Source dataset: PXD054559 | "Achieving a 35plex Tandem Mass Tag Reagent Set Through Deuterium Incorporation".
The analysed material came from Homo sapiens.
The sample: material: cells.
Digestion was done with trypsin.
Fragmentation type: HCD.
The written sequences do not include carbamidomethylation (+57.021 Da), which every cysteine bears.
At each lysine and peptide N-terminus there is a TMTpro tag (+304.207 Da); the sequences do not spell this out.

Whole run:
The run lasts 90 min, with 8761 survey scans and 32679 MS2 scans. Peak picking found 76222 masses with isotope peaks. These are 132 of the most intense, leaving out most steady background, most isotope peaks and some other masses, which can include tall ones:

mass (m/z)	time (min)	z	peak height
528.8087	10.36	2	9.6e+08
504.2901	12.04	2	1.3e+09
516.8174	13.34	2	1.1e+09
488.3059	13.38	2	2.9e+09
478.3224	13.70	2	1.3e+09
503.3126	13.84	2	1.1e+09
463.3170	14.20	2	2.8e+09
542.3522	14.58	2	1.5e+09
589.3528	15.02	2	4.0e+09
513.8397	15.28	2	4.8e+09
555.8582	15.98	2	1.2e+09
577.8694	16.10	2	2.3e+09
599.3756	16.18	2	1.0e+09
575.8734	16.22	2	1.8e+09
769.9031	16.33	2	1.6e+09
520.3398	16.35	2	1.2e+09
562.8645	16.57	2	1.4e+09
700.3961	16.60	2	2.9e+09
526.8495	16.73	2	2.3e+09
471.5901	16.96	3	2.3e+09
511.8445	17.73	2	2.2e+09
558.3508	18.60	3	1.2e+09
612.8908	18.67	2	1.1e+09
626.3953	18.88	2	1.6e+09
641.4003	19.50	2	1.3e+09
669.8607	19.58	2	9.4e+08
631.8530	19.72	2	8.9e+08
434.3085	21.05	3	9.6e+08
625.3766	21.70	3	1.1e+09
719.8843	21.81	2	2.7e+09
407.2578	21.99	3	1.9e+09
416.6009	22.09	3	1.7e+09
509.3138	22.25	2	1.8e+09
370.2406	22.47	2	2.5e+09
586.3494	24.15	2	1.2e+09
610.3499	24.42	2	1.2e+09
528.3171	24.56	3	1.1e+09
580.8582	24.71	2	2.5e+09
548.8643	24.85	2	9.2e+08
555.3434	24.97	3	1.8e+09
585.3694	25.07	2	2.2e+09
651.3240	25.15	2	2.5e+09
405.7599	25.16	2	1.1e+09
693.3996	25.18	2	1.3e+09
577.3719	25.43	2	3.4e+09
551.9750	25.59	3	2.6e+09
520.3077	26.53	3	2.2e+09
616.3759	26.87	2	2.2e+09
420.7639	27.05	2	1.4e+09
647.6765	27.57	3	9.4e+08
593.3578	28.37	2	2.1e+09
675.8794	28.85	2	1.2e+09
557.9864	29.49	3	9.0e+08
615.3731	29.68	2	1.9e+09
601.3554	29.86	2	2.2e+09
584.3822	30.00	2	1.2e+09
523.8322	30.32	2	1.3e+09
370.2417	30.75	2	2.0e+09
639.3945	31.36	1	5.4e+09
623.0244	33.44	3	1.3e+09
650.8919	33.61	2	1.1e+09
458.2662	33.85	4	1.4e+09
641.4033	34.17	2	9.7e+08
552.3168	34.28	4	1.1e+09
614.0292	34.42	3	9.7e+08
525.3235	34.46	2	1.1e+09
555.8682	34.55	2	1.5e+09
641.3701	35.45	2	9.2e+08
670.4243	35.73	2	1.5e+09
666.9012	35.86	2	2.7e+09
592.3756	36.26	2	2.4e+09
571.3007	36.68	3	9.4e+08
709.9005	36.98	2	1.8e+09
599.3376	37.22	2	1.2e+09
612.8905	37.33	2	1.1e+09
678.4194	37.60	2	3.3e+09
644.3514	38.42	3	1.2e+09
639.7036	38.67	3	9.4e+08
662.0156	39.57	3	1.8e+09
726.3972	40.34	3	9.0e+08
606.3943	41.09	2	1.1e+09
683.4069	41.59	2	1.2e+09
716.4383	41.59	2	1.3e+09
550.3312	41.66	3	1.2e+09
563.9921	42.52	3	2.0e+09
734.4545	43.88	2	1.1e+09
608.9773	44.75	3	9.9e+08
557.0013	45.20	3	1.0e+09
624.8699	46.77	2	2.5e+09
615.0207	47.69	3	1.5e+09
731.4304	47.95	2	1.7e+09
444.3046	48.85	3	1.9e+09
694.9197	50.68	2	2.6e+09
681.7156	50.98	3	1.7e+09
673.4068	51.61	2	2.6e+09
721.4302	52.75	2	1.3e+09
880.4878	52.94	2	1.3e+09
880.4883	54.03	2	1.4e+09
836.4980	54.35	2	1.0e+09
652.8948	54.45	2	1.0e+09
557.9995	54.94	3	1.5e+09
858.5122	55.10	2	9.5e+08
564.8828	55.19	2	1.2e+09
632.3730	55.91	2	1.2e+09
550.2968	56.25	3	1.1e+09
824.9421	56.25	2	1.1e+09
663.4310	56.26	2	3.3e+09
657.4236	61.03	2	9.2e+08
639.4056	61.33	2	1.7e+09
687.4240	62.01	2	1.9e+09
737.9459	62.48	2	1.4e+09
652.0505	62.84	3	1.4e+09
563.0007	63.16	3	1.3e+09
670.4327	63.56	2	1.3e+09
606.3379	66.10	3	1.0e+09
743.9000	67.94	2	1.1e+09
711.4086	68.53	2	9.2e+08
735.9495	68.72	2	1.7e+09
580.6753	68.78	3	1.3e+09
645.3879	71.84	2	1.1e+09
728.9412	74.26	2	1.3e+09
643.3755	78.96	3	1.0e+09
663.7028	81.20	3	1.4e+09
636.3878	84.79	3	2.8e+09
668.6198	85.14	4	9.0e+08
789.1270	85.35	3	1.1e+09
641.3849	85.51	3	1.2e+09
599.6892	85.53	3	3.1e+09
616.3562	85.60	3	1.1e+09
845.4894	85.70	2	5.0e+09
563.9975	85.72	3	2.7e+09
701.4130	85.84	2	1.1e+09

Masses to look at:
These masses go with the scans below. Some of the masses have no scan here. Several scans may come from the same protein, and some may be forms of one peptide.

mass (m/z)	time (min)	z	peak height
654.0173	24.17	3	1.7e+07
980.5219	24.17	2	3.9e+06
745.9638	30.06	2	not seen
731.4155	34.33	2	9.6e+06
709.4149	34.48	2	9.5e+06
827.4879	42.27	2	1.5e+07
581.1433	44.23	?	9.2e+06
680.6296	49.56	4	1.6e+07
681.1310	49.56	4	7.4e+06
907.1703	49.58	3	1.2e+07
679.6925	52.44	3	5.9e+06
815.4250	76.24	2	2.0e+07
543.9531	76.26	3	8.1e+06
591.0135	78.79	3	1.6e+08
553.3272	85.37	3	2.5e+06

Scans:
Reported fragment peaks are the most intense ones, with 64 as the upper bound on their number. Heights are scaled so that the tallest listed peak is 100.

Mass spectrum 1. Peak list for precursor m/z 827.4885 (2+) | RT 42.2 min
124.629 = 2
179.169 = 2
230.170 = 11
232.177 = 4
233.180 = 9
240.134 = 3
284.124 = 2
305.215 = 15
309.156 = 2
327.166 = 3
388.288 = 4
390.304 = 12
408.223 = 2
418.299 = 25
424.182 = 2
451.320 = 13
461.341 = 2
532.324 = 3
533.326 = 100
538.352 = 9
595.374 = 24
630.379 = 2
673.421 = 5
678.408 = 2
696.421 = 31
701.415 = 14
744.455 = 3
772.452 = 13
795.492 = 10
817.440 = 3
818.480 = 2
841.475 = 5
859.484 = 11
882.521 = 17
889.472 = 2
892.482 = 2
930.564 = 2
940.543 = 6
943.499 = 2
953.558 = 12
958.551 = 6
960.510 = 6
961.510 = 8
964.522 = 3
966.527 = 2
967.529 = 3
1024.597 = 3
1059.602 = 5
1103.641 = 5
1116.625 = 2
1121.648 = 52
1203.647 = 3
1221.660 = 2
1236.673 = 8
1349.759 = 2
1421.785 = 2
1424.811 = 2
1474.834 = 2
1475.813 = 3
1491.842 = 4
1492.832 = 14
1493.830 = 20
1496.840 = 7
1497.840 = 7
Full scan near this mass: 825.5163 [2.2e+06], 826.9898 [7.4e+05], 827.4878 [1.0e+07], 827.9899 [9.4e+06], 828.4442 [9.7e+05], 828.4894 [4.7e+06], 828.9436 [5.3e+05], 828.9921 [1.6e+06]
Peak labels: y1 +K 451.32 | y2 +S 538.35 | y3 +G 595.37 | y4 +T 696.42 | y5 +V 795.49 | y6 +S 882.52 | y7 +A 953.56 | y8 +A 1024.60 | y9 +P 1121.65 | y10 +D 1236.67 | b1 +L 418.30 | b2 +D 533.33 | b3 +P 630.38 | b4 +A 701.42 | b5 +A 772.45 | b6 +S 859.48 | b7 +V 958.55 | b8 +T 1059.60 | b9 +G 1116.63 | b10 +S 1203.65 | y4-H2O 678.41 | y9-H2O 1103.64 | b6-H2O 841.48 | b7-H2O 940.54 | a1 390.30 | a4 673.42 | a5 744.46 | a7 930.56 | precursor-H2O²⁺ 818.48 | int PAA 240.13 | int DPA 284.12 | int PAAS 327.17 | whole tag 305.22
Best match: LDPAASVTGSK (0.99)
From: Proliferation marker protein Ki-67 (MKI67, P46013)

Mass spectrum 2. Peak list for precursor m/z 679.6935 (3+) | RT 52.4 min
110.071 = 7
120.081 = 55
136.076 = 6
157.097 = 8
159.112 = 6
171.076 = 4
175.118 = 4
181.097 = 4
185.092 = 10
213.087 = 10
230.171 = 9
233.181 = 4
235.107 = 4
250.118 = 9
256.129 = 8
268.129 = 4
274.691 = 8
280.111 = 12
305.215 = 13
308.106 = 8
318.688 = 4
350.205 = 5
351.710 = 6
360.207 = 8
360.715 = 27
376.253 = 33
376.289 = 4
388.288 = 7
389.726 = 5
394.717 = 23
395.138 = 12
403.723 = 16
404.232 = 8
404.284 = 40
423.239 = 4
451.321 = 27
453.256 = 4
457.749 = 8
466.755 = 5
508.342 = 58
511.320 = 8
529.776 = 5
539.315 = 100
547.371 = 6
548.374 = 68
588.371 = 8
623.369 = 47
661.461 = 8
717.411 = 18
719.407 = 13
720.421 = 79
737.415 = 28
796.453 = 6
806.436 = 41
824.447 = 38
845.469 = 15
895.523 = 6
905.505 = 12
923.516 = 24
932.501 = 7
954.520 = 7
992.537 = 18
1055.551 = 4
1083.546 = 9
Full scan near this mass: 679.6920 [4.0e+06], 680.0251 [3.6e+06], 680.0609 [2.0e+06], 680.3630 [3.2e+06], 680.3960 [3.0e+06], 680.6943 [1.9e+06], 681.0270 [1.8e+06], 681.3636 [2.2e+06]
Peak labels: y1 +K 451.32 | y2 +G 508.34 | y3 +D 623.37 | y4 +P 720.42 | y4²⁺ 360.72 | y5²⁺ +S 404.23 | y6 +F 954.52 | b1 +A 376.25 | b2 +Y 539.32 | b4 +PT 737.42 | b5 +S 824.45 | b6 +V 923.52 | b7 +C 1083.55 | y4-H2O²⁺ 351.71 | b4-H2O 719.41 | b5-H2O 806.44 | b6-H2O 905.51 | a2 511.32 | a5 796.45 | a6 895.52 | a7 1055.55 | int SP-CO 157.10 | int SP 185.09 | int PD 213.09 | int FS 235.11 | int CF-CO 280.11 | int CF 308.11 | int CFS 395.14 | imm F 120.08 | imm Y 136.08 | whole tag 305.22
Best match: AYPTSVCFSPDGK (0.99)
From: Peptidylprolyl isomerase domain and WD repeat-containing protein 1 (PPWD1, Q96BP3)

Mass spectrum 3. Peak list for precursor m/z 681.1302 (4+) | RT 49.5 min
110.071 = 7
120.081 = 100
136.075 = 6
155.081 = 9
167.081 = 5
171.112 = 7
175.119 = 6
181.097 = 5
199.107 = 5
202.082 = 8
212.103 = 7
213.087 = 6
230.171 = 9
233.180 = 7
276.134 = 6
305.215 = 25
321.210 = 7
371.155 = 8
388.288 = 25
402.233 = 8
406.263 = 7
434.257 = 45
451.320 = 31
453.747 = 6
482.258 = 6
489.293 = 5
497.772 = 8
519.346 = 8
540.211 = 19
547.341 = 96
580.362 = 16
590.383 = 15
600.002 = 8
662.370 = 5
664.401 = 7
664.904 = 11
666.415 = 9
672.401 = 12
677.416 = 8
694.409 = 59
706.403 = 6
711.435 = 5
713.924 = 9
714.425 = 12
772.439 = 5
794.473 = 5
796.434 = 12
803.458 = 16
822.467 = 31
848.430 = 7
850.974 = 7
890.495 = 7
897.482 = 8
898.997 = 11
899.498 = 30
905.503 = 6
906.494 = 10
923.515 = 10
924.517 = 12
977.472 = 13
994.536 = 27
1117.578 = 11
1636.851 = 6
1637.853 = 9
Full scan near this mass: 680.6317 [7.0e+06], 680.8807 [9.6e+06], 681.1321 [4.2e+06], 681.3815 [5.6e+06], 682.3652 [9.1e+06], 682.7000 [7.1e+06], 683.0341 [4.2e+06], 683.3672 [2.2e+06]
Peak labels: y1 +K 451.32 | y2 +E 580.36 | y4 +TD 796.43 | y5 +T 897.48 | y6 +P 994.54 | y6²⁺ 497.77 | y7²⁺ +K 713.92 | y11²⁺ 899.00 | b1 +E 434.26 | b2 +L 547.34 | b3 +F 694.41 | b4 +Q 822.47 | b5 +T 923.52 | b5-H2O 905.50 | b5-NH3 906.49 | a1 406.26 | a2 519.35 | a3 666.42 | a4 794.47 | int PG 155.08 | int TP-CO 171.11 | int TP-H2O 181.10 | int TP 199.11 | int FQ 276.13 | int PGTD 371.16 | int GTDK 706.40 | int PGTDK 803.46 | imm F 120.08 | whole tag 305.22 | y7²⁺ 13C 714.43 | y11²⁺ 13C 899.50 | b5 13C 924.52
Best match: ELFQTPGTDKPTTDEK via the M+2 peak (0.99)
From: Proliferation marker protein Ki-67 (MKI67, P46013)

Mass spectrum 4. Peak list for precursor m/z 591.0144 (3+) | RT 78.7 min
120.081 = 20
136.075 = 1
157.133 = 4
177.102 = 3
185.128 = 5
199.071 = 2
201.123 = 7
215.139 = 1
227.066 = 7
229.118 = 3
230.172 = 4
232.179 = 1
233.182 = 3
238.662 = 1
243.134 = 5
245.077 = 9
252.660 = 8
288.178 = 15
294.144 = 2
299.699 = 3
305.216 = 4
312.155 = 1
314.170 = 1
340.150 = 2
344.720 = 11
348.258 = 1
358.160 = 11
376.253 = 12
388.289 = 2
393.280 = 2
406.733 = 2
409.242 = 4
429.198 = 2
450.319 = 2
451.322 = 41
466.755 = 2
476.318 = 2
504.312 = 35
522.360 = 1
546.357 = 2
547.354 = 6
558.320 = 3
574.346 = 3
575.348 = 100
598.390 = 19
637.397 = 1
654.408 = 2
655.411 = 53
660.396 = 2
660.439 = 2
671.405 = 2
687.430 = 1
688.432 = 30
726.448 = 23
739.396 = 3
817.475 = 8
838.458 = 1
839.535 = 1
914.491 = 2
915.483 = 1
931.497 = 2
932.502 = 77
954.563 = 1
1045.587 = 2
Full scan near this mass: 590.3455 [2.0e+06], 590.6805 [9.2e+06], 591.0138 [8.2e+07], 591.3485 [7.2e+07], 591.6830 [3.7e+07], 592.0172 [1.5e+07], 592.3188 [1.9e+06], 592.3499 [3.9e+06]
Peak labels: y1 +K 451.32 | y2 +F 598.39 | y2²⁺ 299.70 | y3 +G 655.41 | y4 +A 726.45 | y5 +L 839.54 | y6 +D 954.56 | b1 +A 376.25 | b2 +Q 504.31 | b3 +A 575.35 | b4 +L 688.43 | b5 +E 817.48 | b6 +D 932.50 | b7 +L 1045.59 | y3-H2O 637.40 | b3-NH3 558.32 | b4-NH3 671.41 | b6-H2O 914.49 | b6-NH3 915.48 | a1 348.26 | a2 476.32 | a3 547.35 | a4 660.44 | int AL-CO 157.13 | int AL 185.13 | int DL-CO 201.12 | int LE-CO 215.14 | int ED-H2O 227.07 | int DL 229.12 | int LE 243.13 | int ED 245.08 | int ALE 314.17 | int LED-H2O 340.15 | int LED 358.16 | int ALED 429.20 | imm F 120.08 | whole tag 305.22
Best match: AQALEDLAGFK (0.50); else AQAIEDLAGFK (0.50)
Leucine and isoleucine cannot be told apart here.
From: Proliferation marker protein Ki-67 (MKI67, P46013)

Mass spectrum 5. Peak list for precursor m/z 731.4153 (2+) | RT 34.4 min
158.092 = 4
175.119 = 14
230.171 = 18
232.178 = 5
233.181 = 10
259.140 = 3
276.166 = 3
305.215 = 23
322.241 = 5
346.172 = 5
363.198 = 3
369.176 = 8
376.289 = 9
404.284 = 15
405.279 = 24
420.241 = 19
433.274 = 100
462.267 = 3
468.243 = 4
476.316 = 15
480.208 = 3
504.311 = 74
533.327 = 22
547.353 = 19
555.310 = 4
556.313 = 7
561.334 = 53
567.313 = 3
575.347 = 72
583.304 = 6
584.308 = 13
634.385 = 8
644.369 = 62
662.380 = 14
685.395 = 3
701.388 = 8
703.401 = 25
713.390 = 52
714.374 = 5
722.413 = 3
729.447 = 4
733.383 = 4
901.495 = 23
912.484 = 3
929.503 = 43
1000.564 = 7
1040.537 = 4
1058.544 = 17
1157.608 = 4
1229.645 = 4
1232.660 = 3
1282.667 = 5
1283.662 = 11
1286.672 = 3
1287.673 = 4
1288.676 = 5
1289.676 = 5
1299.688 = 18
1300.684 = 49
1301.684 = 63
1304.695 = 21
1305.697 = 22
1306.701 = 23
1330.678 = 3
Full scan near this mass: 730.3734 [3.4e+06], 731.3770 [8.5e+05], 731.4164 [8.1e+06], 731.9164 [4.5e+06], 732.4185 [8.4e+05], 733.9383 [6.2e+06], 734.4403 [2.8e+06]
Peak labels: y1 +R 175.12 | y2 +T 276.17 | y3 +S 363.20 | y4 +V 462.27 | y5 +V 561.33 | y7 +GD 733.38 | y9 +PV 929.50 | y10 +E 1058.54 | b1 +V 404.28 | b2 +E 533.33 | b4 +PV 729.45 | b6 +GD 901.50 | b7 +V 1000.56 | y1-NH3 158.09 | y2-NH3 259.14 | y3-NH3 346.17 | y9-NH3 912.48 | y10-H2O 1040.54 | a1 376.29 | precursor-H2O²⁺ 722.41 | int PVGD 369.18 | int PVGDV 468.24 | int PVGDVV 567.31 | whole tag 305.22
Best match: VEPVGDVVSTR (0.99)
From: Proliferation marker protein Ki-67 (MKI67, P46013)

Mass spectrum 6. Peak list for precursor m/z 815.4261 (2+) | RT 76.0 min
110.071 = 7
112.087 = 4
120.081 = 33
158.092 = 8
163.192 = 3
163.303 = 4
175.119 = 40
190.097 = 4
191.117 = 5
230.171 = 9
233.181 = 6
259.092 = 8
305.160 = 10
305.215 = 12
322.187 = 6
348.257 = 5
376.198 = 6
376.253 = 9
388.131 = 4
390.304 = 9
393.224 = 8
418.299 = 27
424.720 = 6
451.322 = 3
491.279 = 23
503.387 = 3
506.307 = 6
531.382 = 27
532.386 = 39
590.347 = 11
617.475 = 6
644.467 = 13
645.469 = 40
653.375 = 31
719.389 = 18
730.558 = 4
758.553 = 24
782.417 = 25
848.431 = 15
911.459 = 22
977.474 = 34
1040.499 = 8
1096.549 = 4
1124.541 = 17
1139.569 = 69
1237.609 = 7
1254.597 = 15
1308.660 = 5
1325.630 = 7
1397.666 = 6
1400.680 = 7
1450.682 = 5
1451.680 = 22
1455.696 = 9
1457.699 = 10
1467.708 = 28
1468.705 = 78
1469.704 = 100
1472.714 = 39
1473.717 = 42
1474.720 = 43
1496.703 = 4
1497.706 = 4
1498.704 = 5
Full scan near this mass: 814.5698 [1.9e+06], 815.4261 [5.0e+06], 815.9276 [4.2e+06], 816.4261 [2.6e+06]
Peak labels: y1 +R 175.12 | y2 +F 322.19 | y3 +A 393.22 | y4 +L 506.31 | y5 +F 653.38 | y6 +E 782.42 | y7 +E 911.46 | y8 +E 1040.50 | y9 +V 1139.57 | y10 +D 1254.60 | b1 +A 376.25 | b2 +D 491.28 | b3 +V 590.35 | b4 +E 719.39 | b5 +E 848.43 | b6 +E 977.47 | b7 +F 1124.54 | b9 +LA 1308.66 | y1-NH3 158.09 | y2-NH3 305.16 | y3-NH3 376.20 | a1 348.26 | a7 1096.55 | int EEE 388.13 | imm R-NH3 112.09 | imm F 120.08 | whole tag 305.22
Best match: ADVEEEFLAFR (0.99)
From: Proliferation marker protein Ki-67 (MKI67, P46013)

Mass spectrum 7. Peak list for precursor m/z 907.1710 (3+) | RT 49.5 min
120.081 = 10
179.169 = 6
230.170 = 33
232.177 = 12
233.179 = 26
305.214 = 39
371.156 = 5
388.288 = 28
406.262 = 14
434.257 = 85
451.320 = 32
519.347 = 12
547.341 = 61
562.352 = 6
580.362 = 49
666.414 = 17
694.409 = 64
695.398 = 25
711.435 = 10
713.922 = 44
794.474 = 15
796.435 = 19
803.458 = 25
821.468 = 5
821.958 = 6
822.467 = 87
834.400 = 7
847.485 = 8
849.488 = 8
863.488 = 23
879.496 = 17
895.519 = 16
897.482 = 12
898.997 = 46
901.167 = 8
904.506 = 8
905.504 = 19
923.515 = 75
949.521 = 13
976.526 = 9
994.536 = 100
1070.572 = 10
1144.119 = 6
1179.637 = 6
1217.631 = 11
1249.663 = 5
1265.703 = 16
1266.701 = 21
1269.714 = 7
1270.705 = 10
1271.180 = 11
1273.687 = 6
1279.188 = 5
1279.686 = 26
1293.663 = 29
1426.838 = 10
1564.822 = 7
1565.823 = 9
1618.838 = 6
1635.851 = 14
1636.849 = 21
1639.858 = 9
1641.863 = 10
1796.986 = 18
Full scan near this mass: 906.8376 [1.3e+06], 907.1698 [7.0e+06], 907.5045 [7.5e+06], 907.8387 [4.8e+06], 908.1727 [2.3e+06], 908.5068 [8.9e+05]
Peak labels: y1 +K 451.32 | y2 +E 580.36 | y4 +TD 796.44 | y5 +T 897.48 | y6 +P 994.54 | y7 +K 1426.84 | y7²⁺ 713.92 | y9²⁺ +TD 821.96 | y11 +PG 1796.99 | y11²⁺ 899.00 | y12²⁺ +T 949.52 | b1 +E 434.26 | b2 +L 547.34 | b3 +F 694.41 | b4 +Q 822.47 | b5 +T 923.52 | b9 1293.66 | b10²⁺ +K 863.49 | b14²⁺ 1070.57 | y2-H2O 562.35 | y6-H2O 976.53 | b5-H2O 905.50 | a1 406.26 | a2 519.35 | a3 666.41 | a4 794.47 | a5 895.52 | precursor-H2O³⁺ 901.17 | int PGTD 371.16 | int PGTDK 803.46 | imm F 120.08 | whole tag 305.21
Best match: ELFQTPGTDKPTTDEK (0.99)
From: Proliferation marker protein Ki-67 (MKI67, P46013)

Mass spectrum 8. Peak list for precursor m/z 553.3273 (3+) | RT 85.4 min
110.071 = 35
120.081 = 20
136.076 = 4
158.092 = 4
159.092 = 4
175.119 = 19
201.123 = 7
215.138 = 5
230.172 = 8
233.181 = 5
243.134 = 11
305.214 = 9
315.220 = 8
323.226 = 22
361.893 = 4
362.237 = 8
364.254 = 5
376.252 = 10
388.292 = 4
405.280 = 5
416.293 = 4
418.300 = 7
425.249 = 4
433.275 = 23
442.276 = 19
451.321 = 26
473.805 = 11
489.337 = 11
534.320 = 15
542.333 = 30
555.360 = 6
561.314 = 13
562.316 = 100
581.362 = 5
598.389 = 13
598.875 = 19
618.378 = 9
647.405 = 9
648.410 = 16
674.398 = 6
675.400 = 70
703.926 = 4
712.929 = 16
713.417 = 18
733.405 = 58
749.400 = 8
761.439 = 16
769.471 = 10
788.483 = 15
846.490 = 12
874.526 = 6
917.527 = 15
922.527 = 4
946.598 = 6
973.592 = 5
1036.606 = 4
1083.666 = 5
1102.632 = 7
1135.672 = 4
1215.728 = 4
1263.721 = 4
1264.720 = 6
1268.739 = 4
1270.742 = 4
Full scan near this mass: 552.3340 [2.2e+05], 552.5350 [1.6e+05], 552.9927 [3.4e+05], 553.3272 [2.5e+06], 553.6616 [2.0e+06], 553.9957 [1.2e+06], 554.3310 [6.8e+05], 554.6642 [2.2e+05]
Peak labels: y1 +K 451.32 | y2 +F 598.39 | y3 +D 713.42 | b1 +A 376.25 | b2 +L 489.34 | b3 +E 618.38 | b4 +D 733.41 | b5 +L 846.49 | y2-NH3 581.36 | y8-H2O 1264.72 | imm F 120.08 | whole tag 305.21
Best match: ALEDLVDFK (0.99)
From: Proliferation marker protein Ki-67 (MKI67, P46013)

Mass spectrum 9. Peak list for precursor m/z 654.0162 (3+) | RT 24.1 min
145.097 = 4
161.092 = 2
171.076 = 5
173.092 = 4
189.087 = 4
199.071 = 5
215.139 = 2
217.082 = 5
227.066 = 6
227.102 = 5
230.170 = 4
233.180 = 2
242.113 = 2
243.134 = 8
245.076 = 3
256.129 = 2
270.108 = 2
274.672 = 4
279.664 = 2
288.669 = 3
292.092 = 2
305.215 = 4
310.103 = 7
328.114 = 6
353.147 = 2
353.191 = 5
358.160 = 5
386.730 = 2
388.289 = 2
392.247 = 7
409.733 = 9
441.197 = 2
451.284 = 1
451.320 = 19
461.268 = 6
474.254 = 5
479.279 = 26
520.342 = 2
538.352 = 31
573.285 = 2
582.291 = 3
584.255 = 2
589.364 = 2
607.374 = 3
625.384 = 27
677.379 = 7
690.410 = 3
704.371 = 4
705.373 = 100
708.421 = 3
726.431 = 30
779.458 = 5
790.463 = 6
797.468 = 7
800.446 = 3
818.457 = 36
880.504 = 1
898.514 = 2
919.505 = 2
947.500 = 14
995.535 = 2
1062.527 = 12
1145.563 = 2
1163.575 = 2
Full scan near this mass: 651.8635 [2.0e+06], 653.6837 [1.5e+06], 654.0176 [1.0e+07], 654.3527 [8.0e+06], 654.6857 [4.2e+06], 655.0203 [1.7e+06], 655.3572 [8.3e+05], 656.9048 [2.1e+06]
Peak labels: y1 +K 451.32 | y2 +S 538.35 | y3 +S 625.38 | y4 +T 726.43 | y5 +A 797.47 | y6 +T 898.51 | b1 +S 392.25 | b2 +S 479.28 | b4 +PE 705.37 | b5 +L 818.46 | b6 +E 947.50 | b7 +D 1062.53 | b8 +T 1163.58 | y2-H2O 520.34 | y3-H2O 607.37 | y4-H2O 708.42 | y5-H2O 779.46 | y6-H2O 880.50 | y7-H2O 995.54 | b2-H2O 461.27 | b5-H2O 800.45 | b8-H2O 1145.56 | a2 451.28 | a4 677.38 | a5 790.46 | a6 919.51 | int TA-CO 145.10 | int TS-CO 161.09 | int TS-H2O 171.08 | int TA 173.09 | int TS 189.09 | int DT-H2O 199.07 | int EL-CO 215.14 | int DT 217.08 | int ED-H2O 227.07 | int PE 227.10 | int EL 243.13 | int ED 245.08 | int LED 358.16 | int PELED 584.26 | whole tag 305.22
Best match: SSPELEDTATSSK (0.99)
From: Proliferation marker protein Ki-67 (MKI67, P46013)

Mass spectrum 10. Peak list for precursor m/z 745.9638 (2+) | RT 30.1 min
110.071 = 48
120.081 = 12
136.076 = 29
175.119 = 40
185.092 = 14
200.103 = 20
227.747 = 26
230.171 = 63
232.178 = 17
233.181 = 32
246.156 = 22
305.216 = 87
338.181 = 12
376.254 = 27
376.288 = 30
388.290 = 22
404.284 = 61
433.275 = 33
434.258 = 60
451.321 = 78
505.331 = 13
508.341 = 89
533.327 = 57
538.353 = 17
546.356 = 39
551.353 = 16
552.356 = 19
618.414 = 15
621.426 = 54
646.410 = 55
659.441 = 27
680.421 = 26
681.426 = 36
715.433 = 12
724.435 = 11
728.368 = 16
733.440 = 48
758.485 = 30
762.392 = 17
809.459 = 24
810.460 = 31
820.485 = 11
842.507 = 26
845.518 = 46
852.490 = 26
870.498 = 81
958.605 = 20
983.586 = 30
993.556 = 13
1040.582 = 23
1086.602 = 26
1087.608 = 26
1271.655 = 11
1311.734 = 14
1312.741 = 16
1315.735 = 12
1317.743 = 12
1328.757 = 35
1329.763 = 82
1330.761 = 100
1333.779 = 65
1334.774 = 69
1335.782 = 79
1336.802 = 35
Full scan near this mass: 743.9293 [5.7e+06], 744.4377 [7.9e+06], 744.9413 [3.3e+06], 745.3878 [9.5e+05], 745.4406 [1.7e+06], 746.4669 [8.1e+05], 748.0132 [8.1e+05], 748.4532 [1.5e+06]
Peak labels: y1 +K 451.32 | y2 +G 508.34 | y3 +I 621.43 | y4 +H 758.49 | y5 +S 845.52 | y6 +I 958.61 | b1 +E 434.26 | b2 +V 533.33 | b3 +I 646.41 | b4 +S 733.44 | b5 +H 870.50 | b6 +I 983.59 | b4-H2O 715.43 | b5-H2O 852.49 | a2 505.33 | a3 618.41 | a5 842.51 | int ISH 338.18 | imm H 110.07 | whole tag 305.22
Best match: EVISHIGK (0.99)
From: Syntaxin-18 (STX18, Q9P2W9)

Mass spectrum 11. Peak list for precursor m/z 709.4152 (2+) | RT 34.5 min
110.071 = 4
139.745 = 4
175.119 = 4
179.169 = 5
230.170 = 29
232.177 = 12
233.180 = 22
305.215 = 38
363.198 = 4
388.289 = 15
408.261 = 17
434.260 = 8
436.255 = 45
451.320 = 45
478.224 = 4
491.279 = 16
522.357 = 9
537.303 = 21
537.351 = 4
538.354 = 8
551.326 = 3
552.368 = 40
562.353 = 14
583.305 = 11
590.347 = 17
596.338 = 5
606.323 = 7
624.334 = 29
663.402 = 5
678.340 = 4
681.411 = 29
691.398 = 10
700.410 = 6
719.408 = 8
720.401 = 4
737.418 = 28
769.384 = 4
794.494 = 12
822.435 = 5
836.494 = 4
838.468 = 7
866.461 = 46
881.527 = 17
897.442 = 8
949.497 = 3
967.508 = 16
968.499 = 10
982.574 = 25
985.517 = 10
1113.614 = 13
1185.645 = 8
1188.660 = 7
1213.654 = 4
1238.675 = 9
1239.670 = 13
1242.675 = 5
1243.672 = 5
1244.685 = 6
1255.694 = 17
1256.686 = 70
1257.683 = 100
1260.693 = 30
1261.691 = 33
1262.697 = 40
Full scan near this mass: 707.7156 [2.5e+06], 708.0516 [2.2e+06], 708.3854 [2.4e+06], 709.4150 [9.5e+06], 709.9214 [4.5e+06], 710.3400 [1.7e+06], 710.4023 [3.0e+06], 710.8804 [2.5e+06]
Peak labels: y1 +K 451.32 | y2 +T 552.37 | y3 +E 681.41 | y4 +L 794.49 | y5 +S 881.53 | y6 +T 982.57 | b1 +M 436.26 | b2 +T 537.30 | b3 +S 624.33 | b4 +L 737.42 | b5 +E 866.46 | b6 +T 967.51 | y3-H2O 663.40 | b3-H2O 606.32 | b4-H2O 719.41 | b6-H2O 949.50 | a1 408.26 | a3 596.34 | a5 838.47 | precursor-H2O²⁺ 700.41 | whole tag 305.22
Best match: MTSLETK (0.99)
From: Proliferation marker protein Ki-67 (MKI67, P46013)

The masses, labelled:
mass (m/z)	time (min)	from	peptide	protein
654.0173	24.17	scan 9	SSPELEDTATSSK	MKI67
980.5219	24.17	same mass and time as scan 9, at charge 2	SSPELEDTATSSK	MKI67
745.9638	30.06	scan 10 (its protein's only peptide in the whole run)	EVISHIGK	STX18 (rests on one peptide)
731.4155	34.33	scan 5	VEPVGDVVSTR	MKI67
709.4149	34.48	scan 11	MTSLETK	MKI67
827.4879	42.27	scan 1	LDPAASVTGSK	MKI67
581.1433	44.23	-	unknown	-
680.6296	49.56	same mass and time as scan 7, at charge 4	ELFQTPGTDKPTTDEK	MKI67
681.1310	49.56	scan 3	ELFQTPGTDKPTTDEK via the M+2 peak	MKI67
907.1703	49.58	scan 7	ELFQTPGTDKPTTDEK	MKI67
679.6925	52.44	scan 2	AYPTSVCFSPDGK	PPWD1
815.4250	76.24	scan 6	ADVEEEFLAFR	MKI67
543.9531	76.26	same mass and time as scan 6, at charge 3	ADVEEEFLAFR	MKI67
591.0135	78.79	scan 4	AQALEDLAGFK (I or L uncertain)	MKI67
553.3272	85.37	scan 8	ALEDLVDFK	MKI67

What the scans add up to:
- Scans 1, 3, 4, 5, 6, 7, 8, 9 and 11: 8 peptides of Proliferation marker protein Ki-67 (MKI67, P46013). These scans cover residues 851-857, 1218-1228, 1442-1452, 1884-1894, 2321-2336, 2555-2563, 2827-2839 and 2968-2978 of its 3256 residues.